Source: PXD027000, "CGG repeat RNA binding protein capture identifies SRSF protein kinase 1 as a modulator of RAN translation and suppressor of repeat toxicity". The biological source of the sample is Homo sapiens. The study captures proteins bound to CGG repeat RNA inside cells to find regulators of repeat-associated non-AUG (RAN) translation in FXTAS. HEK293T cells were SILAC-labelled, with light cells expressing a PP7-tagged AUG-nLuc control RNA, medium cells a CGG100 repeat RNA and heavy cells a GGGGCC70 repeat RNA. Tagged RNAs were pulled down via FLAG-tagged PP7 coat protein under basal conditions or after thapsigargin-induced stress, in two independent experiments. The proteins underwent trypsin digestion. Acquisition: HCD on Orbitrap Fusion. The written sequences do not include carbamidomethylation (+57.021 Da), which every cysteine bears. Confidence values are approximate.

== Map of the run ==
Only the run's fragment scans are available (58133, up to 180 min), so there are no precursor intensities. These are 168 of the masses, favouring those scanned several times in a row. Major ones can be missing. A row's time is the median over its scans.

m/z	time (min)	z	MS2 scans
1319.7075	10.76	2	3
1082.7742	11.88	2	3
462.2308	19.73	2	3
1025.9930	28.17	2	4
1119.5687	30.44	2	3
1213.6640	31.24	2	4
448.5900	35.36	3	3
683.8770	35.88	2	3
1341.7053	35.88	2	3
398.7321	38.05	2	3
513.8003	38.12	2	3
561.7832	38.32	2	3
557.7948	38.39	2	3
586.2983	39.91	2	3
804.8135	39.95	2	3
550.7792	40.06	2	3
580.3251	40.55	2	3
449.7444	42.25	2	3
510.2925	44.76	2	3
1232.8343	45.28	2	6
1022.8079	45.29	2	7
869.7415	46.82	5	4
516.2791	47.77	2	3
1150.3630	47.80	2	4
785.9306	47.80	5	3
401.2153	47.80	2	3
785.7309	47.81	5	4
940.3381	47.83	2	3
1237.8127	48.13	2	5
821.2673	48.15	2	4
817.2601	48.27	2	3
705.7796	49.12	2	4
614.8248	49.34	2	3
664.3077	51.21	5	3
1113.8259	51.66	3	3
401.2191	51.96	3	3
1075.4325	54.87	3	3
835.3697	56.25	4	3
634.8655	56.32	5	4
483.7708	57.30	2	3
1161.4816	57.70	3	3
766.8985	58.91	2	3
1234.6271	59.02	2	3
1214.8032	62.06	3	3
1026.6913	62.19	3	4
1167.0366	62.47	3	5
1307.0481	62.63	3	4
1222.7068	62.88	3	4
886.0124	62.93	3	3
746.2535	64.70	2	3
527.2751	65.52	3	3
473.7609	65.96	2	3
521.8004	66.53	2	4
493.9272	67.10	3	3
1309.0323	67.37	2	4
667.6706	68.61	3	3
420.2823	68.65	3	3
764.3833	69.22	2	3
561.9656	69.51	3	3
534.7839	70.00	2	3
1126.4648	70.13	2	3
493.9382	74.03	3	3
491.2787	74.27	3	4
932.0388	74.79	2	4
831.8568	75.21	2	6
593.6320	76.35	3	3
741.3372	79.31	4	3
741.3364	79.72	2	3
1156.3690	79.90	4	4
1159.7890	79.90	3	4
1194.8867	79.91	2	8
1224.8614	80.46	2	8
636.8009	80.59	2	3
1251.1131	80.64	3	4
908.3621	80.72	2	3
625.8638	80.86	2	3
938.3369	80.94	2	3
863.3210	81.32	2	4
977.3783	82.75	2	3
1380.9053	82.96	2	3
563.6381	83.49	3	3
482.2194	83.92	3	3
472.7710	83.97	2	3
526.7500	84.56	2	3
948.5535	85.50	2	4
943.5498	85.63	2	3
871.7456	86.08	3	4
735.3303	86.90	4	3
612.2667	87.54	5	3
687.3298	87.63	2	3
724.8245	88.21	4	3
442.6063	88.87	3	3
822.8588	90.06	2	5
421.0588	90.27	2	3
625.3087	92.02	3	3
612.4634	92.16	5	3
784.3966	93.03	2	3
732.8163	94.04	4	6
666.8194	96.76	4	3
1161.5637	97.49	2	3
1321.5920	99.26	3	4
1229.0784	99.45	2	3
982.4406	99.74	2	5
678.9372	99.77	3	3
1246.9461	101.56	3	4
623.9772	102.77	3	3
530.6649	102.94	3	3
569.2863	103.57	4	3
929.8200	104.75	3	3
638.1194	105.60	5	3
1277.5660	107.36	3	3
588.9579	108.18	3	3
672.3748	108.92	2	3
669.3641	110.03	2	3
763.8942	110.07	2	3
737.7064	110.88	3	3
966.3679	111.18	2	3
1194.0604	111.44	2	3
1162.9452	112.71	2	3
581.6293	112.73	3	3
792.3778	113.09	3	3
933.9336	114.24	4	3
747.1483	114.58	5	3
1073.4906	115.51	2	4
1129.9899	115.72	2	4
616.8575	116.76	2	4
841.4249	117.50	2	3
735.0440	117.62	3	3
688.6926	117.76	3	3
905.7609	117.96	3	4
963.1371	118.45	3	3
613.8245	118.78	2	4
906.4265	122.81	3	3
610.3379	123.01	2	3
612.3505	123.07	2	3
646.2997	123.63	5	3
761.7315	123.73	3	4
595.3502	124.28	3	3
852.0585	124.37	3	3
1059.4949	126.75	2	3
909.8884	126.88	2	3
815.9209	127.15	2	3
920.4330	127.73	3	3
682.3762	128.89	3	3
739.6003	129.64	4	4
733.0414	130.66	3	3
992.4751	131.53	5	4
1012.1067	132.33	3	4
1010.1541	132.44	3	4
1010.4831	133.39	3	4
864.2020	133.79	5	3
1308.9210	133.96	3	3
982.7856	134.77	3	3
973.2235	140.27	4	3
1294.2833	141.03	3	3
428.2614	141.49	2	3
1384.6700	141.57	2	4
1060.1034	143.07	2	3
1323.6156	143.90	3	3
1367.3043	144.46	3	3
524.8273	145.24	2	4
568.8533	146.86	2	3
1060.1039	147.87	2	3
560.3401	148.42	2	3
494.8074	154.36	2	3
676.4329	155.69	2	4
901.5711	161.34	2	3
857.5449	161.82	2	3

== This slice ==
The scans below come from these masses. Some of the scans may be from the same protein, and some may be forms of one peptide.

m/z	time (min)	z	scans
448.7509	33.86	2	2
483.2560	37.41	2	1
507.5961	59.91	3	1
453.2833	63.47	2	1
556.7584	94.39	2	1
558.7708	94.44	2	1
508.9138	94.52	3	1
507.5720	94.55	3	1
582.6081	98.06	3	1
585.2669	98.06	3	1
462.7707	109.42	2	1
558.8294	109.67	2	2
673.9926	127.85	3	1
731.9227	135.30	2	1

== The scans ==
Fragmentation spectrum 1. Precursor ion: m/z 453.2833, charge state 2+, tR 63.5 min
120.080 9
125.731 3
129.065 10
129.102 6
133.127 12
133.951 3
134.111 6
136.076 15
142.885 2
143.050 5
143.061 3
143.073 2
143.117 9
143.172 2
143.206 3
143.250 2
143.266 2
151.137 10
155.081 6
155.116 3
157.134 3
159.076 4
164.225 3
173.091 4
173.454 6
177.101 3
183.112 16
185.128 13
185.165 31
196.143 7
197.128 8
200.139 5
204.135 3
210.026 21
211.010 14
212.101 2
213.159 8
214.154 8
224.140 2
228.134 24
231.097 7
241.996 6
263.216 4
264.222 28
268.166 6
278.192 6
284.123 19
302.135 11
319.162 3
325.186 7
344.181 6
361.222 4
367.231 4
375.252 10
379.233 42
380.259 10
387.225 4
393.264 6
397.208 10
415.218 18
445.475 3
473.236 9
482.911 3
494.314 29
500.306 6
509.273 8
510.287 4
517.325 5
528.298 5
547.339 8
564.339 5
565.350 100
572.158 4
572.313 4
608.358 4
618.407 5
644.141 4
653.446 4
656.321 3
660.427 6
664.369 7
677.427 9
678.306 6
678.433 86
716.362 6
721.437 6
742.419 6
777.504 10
Peak identities:
  151.137 y1+ +K[Label:2H(4)]
  264.222 y2+ +L
  393.264 y3+ +E
  494.314 y4+ +T
  565.350 y5+ +A
  678.433 y6+ +I
  777.504 y7+ +V
  129.065 b2+ +GA
  228.134 b3+ +V
  133.127 y1-H2O+
  134.111 y1-NH3+
  375.252 y3-H2O+
  547.339 y5-H2O+
  660.427 y6-H2O+
  200.139 a3+
  284.123 ATE-H2O internal
  302.135 ATE internal
  344.181 TEL internal
  415.218 IATE internal
Top hit: GAVIATELK[Label:2H(4)]
Confidence: 0.99

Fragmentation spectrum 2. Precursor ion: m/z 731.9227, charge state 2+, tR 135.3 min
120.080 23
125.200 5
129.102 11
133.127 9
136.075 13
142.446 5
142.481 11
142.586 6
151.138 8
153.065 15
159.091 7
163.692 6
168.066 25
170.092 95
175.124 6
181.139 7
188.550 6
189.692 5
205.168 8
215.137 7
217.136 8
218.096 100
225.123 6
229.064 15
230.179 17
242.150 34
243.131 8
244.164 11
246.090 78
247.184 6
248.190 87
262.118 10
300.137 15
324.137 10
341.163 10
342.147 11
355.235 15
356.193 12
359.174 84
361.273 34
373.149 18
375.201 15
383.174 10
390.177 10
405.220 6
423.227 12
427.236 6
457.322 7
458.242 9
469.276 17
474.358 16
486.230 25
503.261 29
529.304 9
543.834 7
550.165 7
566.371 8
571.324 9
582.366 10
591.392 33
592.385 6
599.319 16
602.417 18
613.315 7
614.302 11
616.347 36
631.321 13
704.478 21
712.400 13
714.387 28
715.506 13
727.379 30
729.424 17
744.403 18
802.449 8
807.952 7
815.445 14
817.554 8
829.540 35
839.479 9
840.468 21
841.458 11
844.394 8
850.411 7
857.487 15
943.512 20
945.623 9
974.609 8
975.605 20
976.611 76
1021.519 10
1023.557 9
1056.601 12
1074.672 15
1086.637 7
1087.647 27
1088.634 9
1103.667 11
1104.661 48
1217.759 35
Peak identities:
  151.138 y1+ +K[Label:2H(4)]
  248.190 y2+ +P
  361.273 y3+ +L
  474.358 y4+ +I
  602.417 y5+ +Q
  715.506 y6+ +L
  829.540 y7+ +N
  976.611 y8+ +F
  1104.661 y9+ +Q
  1217.759 y10+ +L
  246.090 b2+ +NM
  359.174 b3+ +L
  133.127 y1-H2O+
  230.179 y2-H2O+
  1087.647 y9-NH3+
  229.064 b2-NH3+
  341.163 b3-H2O+
  342.147 b3-NH3+
  844.394 b7-NH3+
  218.096 a2+
  355.235 LQI internal
  356.193 NLQ internal
  375.201 FNL internal
  390.177 QFN internal
  469.276 NLQI internal
  503.261 LQFN internal
  120.080 immonium F
Top hit: NMLQFNLQILPK[Label:2H(4)]
Confidence: 0.99

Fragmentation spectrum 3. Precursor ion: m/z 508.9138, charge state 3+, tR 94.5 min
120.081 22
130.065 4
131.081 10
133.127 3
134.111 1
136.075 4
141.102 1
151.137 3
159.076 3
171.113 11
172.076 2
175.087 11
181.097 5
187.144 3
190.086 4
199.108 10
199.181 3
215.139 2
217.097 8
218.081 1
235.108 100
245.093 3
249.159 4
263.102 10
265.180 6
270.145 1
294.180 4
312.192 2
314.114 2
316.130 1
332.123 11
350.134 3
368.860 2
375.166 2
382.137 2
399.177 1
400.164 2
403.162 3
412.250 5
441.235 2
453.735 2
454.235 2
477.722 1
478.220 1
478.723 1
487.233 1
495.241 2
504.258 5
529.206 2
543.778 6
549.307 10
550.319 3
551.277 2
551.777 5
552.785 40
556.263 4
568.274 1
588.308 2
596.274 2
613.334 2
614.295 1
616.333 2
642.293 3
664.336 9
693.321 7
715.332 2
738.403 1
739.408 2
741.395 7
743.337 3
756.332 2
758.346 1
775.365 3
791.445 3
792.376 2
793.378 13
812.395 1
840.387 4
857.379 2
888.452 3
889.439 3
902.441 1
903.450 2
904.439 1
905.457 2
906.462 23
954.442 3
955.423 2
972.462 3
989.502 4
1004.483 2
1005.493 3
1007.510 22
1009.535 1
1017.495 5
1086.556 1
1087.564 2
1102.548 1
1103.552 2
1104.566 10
Peak identities:
  151.137 y1+ +K[Label:2H(4)]
  265.180 y2+ +N
  412.250 y3+ +F
  549.307 y4+ +H
  664.336 y5+ +D
  793.378 y6+ +E
  906.462 y7+ +L
  453.735 y7++
  1007.510 y8+ +T
  504.258 y8++
  1104.566 y9+ +P
  552.785 y9++
  588.308 y10++ +A
  263.102 b2+ +DF
  350.134 b3+ +S
  133.127 y1-H2O+
  134.111 y1-NH3+
  775.365 y6-H2O+
  888.452 y7-H2O+
  889.439 y7-NH3+
  989.502 y8-H2O+
  1086.556 y9-H2O+
  543.778 y9-H2O++
  245.093 b2-H2O+
  332.123 b3-H2O+
  403.162 b4-H2O+
  235.108 a2+
  131.081 SA-CO internal
  159.076 SA internal
  171.113 PT-CO internal
  181.097 PT-H2O internal
  187.144 TL-CO internal
  199.108 PT internal
  215.139 TL internal
  270.145 APT internal
  294.180 PTL-H2O internal
  312.192 PTL internal
  382.137 EDH internal
  399.177 HFN internal
  400.164 DHF internal
  441.235 PTLE internal
  529.206 EDHF internal
  556.263 PTLED internal
  693.321 PTLEDH internal
  120.081 immonium F
  454.235 y7++ isotope
  1087.564 y9-H2O+ isotope
Top hit: DFSAPTLEDHFNK[Label:2H(4)]
Confidence: 0.99

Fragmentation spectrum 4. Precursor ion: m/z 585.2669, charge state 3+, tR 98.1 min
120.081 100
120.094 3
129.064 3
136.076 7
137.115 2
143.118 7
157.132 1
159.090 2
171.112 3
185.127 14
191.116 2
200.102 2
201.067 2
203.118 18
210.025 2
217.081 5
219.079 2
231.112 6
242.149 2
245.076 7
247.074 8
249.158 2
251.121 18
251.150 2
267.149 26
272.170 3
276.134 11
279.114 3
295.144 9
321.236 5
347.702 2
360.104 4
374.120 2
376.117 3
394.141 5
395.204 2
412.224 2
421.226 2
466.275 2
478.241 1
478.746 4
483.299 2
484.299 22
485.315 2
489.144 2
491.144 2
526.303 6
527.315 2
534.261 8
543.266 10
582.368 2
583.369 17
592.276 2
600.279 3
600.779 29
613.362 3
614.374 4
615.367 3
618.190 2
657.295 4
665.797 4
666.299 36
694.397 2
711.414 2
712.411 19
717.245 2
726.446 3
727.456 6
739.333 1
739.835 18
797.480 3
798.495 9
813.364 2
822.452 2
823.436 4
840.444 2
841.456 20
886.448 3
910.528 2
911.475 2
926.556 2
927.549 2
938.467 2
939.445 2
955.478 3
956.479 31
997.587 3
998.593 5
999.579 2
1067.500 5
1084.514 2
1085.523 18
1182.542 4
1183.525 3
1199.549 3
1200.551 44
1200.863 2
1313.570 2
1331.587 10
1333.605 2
Peak identities:
  185.127 y1+ +R[Label:13C(6)15N(4)]
  321.236 y2+ +K[Label:13C(6)15N(2)]
  484.299 y3+ +Y
  583.369 y4+ +V
  712.411 y5+ +E
  841.456 y6+ +E
  421.226 y6++
  956.479 y7+ +D
  478.746 y7++
  1085.523 y8+ +E
  543.266 y8++
  1200.551 y9+ +D
  600.779 y9++
  1331.587 y10+ +M
  666.299 y10++
  739.835 y11++ +F
  813.364 y12++ +F
  129.064 b2+ +GA
  276.134 b3+ +F
  694.397 y5-H2O+
  347.702 y5-H2O++
  823.436 y6-H2O+
  412.224 y6-H2O++
  938.467 y7-H2O+
  939.445 y7-NH3+
  534.261 y8-H2O++
  1182.542 y9-H2O+
  1183.525 y9-NH3+
  1313.570 y10-H2O+
  657.295 y10-H2O++
  217.081 DE-CO internal
  219.079 MD-CO internal
  245.076 DE internal
  247.074 MD internal
  251.121 FM-CO internal
  267.149 FF-CO internal
  279.114 FM internal
  295.144 FF internal
  360.104 DED internal
  374.120 EDE internal
  376.117 MDE internal
  394.141 FMD internal
  489.144 DEDE internal
  491.144 MDED internal
  120.081 immonium F
  136.076 immonium Y
Top hit: GAFFMDEDEEVYK[Label:13C(6)15N(2)]R[Label:13C(6)15N(4)]
Confidence: 0.99

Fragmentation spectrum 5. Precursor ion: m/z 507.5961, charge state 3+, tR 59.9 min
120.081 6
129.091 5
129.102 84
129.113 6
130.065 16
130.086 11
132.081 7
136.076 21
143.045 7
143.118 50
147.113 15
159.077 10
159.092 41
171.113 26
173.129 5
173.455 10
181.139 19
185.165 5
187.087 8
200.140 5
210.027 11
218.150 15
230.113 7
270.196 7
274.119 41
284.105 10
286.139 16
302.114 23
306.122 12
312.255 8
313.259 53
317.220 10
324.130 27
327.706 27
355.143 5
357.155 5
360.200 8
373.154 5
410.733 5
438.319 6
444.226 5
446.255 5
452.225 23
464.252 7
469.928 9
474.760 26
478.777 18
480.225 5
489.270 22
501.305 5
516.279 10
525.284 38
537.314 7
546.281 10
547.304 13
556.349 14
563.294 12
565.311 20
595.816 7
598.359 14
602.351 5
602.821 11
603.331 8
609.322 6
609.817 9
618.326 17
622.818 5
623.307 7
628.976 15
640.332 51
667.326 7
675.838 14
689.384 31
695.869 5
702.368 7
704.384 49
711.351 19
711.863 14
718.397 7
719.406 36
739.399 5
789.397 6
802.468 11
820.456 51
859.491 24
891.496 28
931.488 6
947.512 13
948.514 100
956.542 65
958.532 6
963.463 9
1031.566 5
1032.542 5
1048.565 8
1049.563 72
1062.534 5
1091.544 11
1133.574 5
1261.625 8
Peak identities:
  181.139 y1+ +R[Label:13C(6)]
  313.259 y2+ +K[Label:2H(4)]
  556.349 y4+ +QD
  719.406 y5+ +Y
  820.456 y6+ +T
  410.733 y6++
  891.496 y7+ +A
  446.255 y7++
  948.514 y8+ +G
  474.760 y8++
  1049.563 y9+ +T
  525.284 y9++
  618.326 y10++ +W
  675.838 y11++ +D
  711.351 y12++ +A
  171.113 b2+ +VA
  286.139 b3+ +D
  931.488 y8-NH3+
  1032.542 y9-NH3+
  516.279 y9-H2O++
  609.322 y10-H2O++
  609.817 y10-NH3++
  667.326 y11-NH3++
  143.118 a2+
  159.077 TG internal
  230.113 TGA internal
  274.119 DW-CO internal
  302.114 DW internal
  136.076 immonium Y
  159.092 immonium W
Top hit: VADWTGATYQDK[Label:2H(4)]R[Label:13C(6)]
Confidence: 0.99

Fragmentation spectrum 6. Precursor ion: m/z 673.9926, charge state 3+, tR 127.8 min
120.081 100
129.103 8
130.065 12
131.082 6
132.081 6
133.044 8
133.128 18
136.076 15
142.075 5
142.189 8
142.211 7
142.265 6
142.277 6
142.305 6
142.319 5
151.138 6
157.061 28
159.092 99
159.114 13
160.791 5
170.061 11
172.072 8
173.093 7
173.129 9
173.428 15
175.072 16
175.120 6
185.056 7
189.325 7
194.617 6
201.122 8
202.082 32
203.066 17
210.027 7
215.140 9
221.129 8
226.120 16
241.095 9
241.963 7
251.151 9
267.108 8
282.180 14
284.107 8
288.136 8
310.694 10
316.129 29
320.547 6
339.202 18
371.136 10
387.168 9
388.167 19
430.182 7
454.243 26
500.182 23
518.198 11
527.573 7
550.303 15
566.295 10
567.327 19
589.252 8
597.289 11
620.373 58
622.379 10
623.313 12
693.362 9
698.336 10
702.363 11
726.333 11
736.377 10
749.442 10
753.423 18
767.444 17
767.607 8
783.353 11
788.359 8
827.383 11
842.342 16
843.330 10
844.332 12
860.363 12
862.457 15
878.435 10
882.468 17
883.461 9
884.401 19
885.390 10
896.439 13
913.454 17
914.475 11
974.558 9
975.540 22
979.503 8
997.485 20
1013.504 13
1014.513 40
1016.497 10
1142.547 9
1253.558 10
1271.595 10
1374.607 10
Peak identities:
  151.138 y1+ +K[Label:2H(4)]
  282.180 y2+ +M
  620.373 y5+ +PQL
  310.694 y5++
  767.444 y6+ +F
  882.468 y7+ +D
  1013.504 y8+ +M
  1142.547 y9+ +E
  1271.595 y10+ +E
  702.363 y11++ +K[Label:2H(4)]
  203.066 b2+ +SD
  518.198 b4+ +WE
  878.435 b7+ +VK[Label:2H(4)]E
  133.128 y1-H2O+
  693.362 y11-H2O++
  185.056 b2-H2O+
  371.136 b3-H2O+
  500.182 b4-H2O+
  175.072 a2+
  339.202 PQL internal
  120.081 immonium F
  159.092 immonium W
Top hit: SDWEVK[Label:2H(4)]EEMDFPQLMK[Label:2H(4)]
Confidence: 0.99

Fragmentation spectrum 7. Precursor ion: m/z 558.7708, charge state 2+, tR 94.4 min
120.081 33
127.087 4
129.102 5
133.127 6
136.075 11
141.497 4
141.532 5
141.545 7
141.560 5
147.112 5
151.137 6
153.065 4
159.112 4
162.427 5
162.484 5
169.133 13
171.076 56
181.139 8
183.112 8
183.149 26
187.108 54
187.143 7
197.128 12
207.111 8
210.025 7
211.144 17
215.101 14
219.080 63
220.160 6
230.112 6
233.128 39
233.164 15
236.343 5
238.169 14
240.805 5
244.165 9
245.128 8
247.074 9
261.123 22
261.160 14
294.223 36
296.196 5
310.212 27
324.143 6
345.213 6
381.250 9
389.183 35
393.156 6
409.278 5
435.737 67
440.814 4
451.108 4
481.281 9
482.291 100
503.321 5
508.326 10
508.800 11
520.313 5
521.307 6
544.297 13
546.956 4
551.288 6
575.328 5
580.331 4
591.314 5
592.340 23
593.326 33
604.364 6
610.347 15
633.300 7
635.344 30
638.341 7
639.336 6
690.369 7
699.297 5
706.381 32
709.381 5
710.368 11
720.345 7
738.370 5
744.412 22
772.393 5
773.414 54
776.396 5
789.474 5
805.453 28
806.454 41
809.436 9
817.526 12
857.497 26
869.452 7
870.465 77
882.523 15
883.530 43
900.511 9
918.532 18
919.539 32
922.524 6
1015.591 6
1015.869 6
Peak identities:
  151.137 y1+ +K[Label:2H(4)]
  238.169 y2+ +S
  482.291 y4+ +PF
  610.347 y5+ +Q
  773.414 y6+ +Y
  870.465 y7+ +P
  435.737 y7++
  247.074 b2+ +DM
  133.127 y1-H2O+
  220.160 y2-H2O+
  592.340 y5-H2O+
  593.326 y5-NH3+
  219.080 a2+
  389.183 PYQ internal
  633.300 PYQPF internal
  120.081 immonium F
  136.075 immonium Y
Top hit: DMPYQPFSK[Label:2H(4)]
Confidence: 0.99

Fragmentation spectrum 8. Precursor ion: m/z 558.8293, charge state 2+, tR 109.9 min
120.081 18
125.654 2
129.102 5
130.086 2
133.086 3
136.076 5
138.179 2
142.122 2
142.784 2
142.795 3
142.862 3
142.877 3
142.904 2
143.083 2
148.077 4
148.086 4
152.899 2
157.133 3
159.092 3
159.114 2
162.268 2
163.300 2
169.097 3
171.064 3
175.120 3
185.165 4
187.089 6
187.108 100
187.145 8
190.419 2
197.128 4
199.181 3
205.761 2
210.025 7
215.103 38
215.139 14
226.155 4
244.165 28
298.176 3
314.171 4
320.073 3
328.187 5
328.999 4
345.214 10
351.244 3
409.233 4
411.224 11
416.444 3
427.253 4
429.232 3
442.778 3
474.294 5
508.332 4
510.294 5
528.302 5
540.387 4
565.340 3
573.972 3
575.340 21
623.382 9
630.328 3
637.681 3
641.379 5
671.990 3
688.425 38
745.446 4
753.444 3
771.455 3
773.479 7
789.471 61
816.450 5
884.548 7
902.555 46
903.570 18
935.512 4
Peak identities:
  175.120 y1+ +R
  688.425 y5+
  789.471 y6+ +T
  902.555 y7+ +I
  215.103 b2+ +VD
  328.187 b3+ +I
  429.232 b4+ +T
  771.455 y6-H2O+
  884.548 y7-H2O+
  442.778 y7-H2O++
  411.224 b4-H2O+
  187.108 a2+
  187.145 IT-CO internal
  197.128 IT-H2O internal
  215.139 IT internal
  120.081 immonium F
Top hit: VDITFIPRR
Confidence: 0.80

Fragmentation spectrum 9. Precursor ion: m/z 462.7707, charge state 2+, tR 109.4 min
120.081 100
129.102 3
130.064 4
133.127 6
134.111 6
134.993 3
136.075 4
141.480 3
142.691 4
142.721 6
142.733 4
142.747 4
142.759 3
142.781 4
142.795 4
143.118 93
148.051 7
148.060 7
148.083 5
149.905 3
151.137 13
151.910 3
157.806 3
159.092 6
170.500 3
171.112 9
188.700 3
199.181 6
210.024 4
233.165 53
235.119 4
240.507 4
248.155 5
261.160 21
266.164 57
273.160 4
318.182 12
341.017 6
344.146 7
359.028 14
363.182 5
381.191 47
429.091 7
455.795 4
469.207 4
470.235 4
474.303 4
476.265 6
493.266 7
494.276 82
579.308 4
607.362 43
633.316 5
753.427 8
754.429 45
Peak identities:
  151.137 y1+ +K[Label:2H(4)]
  266.164 y2+ +D
  381.191 y3+ +D
  494.276 y4+ +I
  607.362 y5+ +I
  754.429 y6+ +F
  171.112 b2+ +GL
  318.182 b3+ +F
  133.127 y1-H2O+
  134.111 y1-NH3+
  248.155 y2-H2O+
  363.182 y3-H2O+
  476.265 y4-H2O+
  143.118 a2+
  233.165 LF-CO internal
  261.160 LF internal
  344.146 IDD internal
  120.081 immonium F
Top hit: GLFIIDDK[Label:2H(4)]
Confidence: 0.99

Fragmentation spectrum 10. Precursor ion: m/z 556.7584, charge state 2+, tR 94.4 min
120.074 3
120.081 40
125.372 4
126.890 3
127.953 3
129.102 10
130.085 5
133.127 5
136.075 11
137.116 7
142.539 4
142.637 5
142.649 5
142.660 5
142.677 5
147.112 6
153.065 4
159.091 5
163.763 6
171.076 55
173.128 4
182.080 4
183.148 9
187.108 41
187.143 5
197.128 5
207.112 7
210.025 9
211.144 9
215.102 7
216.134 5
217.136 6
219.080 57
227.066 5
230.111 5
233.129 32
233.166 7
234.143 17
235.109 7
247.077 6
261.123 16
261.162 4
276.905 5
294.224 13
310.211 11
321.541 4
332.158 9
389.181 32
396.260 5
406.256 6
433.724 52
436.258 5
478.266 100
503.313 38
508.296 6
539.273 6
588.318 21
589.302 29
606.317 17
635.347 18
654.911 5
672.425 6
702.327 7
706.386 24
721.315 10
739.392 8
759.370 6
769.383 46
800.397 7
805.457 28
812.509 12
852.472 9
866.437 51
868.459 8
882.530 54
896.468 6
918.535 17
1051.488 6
Relative to scan 7, the neutral mass is about 4.02 Da lighter. The peaks in common include scan 7's b2+. Moved by the same mass: scan 7's y1+ to 147.112, y2+ to 234.143, y4+ to 478.266, y5+ to 606.317, y6+ to 769.383.
Peak identities:
  147.112 y1+ +K
  234.143 y2+ +S
  478.266 y4+ +PF
  606.317 y5+ +Q
  769.383 y6+ +Y
  866.437 y7+ +P
  433.724 y7++
  247.077 b2+ +DM
  129.102 y1-H2O+
  130.085 y1-NH3+
  216.134 y2-H2O+
  588.318 y5-H2O+
  589.302 y5-NH3+
  219.080 a2+
  207.112 FS-CO internal
  233.129 PY-CO internal
  235.109 FS internal
  261.123 PY internal
  332.158 PFS internal
  389.181 PYQ internal
  120.081 immonium F
  136.075 immonium Y
Top hit: DMPYQPFSK
Confidence: 0.99

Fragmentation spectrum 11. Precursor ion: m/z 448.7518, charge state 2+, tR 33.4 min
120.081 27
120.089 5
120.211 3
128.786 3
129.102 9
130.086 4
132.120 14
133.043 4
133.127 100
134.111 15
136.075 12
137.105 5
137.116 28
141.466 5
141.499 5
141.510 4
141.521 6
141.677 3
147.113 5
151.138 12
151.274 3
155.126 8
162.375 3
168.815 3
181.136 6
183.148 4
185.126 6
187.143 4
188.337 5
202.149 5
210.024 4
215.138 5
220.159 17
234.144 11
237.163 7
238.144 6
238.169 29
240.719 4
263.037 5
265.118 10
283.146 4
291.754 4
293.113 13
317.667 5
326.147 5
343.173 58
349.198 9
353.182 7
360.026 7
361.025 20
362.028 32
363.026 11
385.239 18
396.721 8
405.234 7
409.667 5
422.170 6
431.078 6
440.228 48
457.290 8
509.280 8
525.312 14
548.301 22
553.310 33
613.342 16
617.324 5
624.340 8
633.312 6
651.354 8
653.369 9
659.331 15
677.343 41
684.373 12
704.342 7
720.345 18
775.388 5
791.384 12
Peak identities:
  151.138 y1+ +K[Label:2H(4)]
  238.169 y2+ +S
  385.239 y3+ +F
  548.301 y4+ +Y
  677.343 y5+ +E
  405.234 y6++ +K[Label:2H(4)]
  220.159 b2+ +SK[Label:2H(4)]
  349.198 b3+ +E
  659.331 b5+ +YF
  133.127 y1-H2O+
  134.111 y1-NH3+
  396.721 y6-NH3++
  202.149 b2-H2O+
  120.081 immonium F
  136.075 immonium Y
Top hit: SK[Label:2H(4)]EYFSK[Label:2H(4)]
Confidence: 0.99

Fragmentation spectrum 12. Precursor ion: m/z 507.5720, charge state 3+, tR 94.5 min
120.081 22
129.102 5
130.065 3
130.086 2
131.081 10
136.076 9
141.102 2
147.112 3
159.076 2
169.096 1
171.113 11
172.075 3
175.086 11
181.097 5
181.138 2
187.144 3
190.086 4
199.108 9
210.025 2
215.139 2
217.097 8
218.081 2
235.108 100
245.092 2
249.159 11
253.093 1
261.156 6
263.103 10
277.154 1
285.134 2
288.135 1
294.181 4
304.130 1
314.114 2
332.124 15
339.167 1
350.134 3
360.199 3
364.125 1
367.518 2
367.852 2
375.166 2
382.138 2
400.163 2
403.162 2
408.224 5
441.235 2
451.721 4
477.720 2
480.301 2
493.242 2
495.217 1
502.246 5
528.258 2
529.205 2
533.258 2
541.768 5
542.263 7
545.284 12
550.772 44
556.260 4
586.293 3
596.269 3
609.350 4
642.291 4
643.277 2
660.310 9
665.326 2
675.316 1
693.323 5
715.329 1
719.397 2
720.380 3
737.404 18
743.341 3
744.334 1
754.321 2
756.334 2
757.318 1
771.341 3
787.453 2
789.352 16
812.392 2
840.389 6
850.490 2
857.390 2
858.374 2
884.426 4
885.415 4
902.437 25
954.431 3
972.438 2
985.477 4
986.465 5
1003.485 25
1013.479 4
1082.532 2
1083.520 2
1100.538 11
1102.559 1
Relative to scan 3, this peptide measures about 4.03 Da lighter. The peaks in common include scan 3's b2+ and b3+. Moved by the same mass: that scan's y1+ to 147.112, y2+ to 261.156, y3+ to 408.224, y4+ to 545.284, y5+ to 660.310.
Peak identities:
  147.112 y1+ +K
  261.156 y2+ +N
  131.081 y2++
  408.224 y3+ +F
  545.284 y4+ +H
  660.310 y5+ +D
  789.352 y6+ +E
  902.437 y7+ +L
  451.721 y7++
  1003.485 y8+ +T
  502.246 y8++
  1100.538 y9+ +P
  550.772 y9++
  586.293 y10++ +A
  263.103 b2+ +DF
  350.134 b3+ +S
  129.102 y1-H2O+
  130.086 y1-NH3+
  528.258 y4-NH3+
  643.277 y5-NH3+
  771.341 y6-H2O+
  884.426 y7-H2O+
  885.415 y7-NH3+
  985.477 y8-H2O+
  986.465 y8-NH3+
  493.242 y8-H2O++
  1082.532 y9-H2O+
  1083.520 y9-NH3+
  541.768 y9-H2O++
  542.263 y9-NH3++
  245.092 b2-H2O+
  332.124 b3-H2O+
  403.162 b4-H2O+
  235.108 a2+
  141.102 AP-CO internal
  159.076 SA internal
  169.096 AP internal
  171.113 PT-CO internal
  181.097 PT-H2O internal
  187.144 TL-CO internal
  199.108 PT internal
  215.139 TL internal
  253.093 DH internal
  285.134 HF internal
  364.125 EDH-H2O internal
  382.138 EDH internal
  400.163 DHF internal
  441.235 PTLE internal
  495.217 LEDH internal
  529.205 EDHF internal
  556.260 PTLED internal
  693.323 PTLEDH internal
  120.081 immonium F
Top hit: DFSAPTLEDHFNK
Confidence: 0.99

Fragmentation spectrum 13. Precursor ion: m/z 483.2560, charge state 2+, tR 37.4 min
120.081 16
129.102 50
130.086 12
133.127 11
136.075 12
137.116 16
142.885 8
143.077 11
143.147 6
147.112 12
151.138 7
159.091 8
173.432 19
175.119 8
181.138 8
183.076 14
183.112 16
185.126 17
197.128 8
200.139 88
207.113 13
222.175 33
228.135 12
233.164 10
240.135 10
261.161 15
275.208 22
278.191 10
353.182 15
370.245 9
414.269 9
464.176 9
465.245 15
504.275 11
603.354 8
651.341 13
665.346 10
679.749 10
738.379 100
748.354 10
Peak identities:
  147.112 y1+ +K
  275.208 y2+ +K
  504.275 y4+ +ND
  651.341 y5+ +F
  738.379 y6+ +S
  228.135 b2+ +NI
  129.102 y1-H2O+
  130.086 y1-NH3+
  200.139 a2+
  464.176 SFND internal
  120.081 immonium F
Top hit: NISFNDKK
Confidence: 0.90

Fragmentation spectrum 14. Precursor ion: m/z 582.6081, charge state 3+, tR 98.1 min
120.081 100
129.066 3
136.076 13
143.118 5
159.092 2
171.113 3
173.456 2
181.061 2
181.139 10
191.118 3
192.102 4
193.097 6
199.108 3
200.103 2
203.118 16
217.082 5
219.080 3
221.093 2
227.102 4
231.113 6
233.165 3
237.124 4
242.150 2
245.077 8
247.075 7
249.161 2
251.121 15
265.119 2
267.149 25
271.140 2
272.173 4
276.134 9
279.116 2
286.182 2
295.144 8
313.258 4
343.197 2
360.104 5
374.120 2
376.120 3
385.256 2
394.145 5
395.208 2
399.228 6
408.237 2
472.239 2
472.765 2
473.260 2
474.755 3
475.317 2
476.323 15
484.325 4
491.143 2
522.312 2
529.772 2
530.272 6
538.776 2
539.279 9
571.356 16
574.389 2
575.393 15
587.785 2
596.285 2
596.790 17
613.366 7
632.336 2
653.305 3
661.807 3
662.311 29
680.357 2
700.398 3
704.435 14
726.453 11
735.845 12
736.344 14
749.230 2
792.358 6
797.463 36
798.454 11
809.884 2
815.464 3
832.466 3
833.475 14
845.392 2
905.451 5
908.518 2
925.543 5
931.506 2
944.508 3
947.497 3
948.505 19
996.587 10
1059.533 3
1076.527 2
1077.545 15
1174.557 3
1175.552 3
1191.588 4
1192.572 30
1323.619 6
Against scan 4, the neutral mass is about 7.98 Da lighter. Recurring here: that scan's b2+ and b3+. Moved by the same mass: scan 4's y2+ to 313.258, y3+ to 476.323, y4+ to 575.393, y5+ to 704.435, y6+ to 833.475.
Peak identities:
  181.139 y1+ +R[Label:13C(6)]
  313.258 y2+ +K[Label:2H(4)]
  476.323 y3+ +Y
  575.393 y4+ +V
  704.435 y5+ +E
  833.475 y6+ +E
  948.505 y7+ +D
  474.755 y7++
  1077.545 y8+ +E
  539.279 y8++
  1192.572 y9+ +D
  596.790 y9++
  1323.619 y10+ +M
  662.311 y10++
  735.845 y11++ +F
  129.066 b2+ +GA
  276.134 b3+ +F
  815.464 y6-H2O+
  408.237 y6-H2O++
  1059.533 y8-H2O+
  530.272 y8-H2O++
  1174.557 y9-H2O+
  1175.552 y9-NH3+
  587.785 y9-H2O++
  653.305 y10-H2O++
  217.082 DE-CO internal
  219.080 MD-CO internal
  245.077 DE internal
  247.075 MD internal
  251.121 FM-CO internal
  267.149 FF-CO internal
  279.116 FM internal
  295.144 FF internal
  360.104 DED internal
  374.120 EDE internal
  376.120 MDE internal
  394.145 FMD internal
  491.143 MDED internal
  120.081 immonium F
  136.076 immonium Y
  736.344 y11++ isotope
Top hit: GAFFMDEDEEVYK[Label:2H(4)]R[Label:13C(6)]
Confidence: 0.99

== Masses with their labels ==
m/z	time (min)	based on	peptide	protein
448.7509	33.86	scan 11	SK[Label:2H(4)]EYFSK[Label:2H(4)]	PRDX1 (or a close relative)
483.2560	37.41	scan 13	NISFNDKK	MSN (or a close relative)
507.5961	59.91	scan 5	VADWTGATYQDK[Label:2H(4)]R[Label:13C(6)]	EIF3D
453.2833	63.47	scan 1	GAVIATELK[Label:2H(4)]	EIF3D
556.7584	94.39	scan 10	DMPYQPFSK	EIF3D
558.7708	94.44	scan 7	DMPYQPFSK[Label:2H(4)]	EIF3D
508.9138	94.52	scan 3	DFSAPTLEDHFNK[Label:2H(4)]	MFAP1
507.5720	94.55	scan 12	DFSAPTLEDHFNK	MFAP1
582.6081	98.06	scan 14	GAFFMDEDEEVYK[Label:2H(4)]R[Label:13C(6)]	MFAP1
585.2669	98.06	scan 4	GAFFMDEDEEVYK[Label:13C(6)15N(2)]R[Label:13C(6)15N(4)]	MFAP1
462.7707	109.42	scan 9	GLFIIDDK[Label:2H(4)]	PRDX1 (or a close relative)
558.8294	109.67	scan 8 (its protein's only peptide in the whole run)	VDITFIPRR (uncertain)	ANKEF1, if the peptide is right (rests on one peptide)
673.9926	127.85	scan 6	SDWEVK[Label:2H(4)]EEMDFPQLMK[Label:2H(4)]	EIF3D
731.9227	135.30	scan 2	NMLQFNLQILPK[Label:2H(4)]	EIF3D

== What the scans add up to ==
- Scans 1, 2, 5, 6, 7 and 10: 5 peptides of Eukaryotic translation initiation factor 3 subunit D (EIF3D, O15371). These scans cover residues 27-35, 42-54, 113-124, 166-181 and 418-426 of its 548 residues.
- Scans 3, 4, 12 and 14: 2 peptides of Microfibrillar-associated protein 1 (MFAP1, P55081). These scans cover residues 345-371 of its 439 residues.
- Scans 9 and 11: 2 peptides of Peroxiredoxin-1 (PRDX1, Q06830). These scans cover residues 129-136 and 191-197 of its 199 residues. Each could also come from a close relative.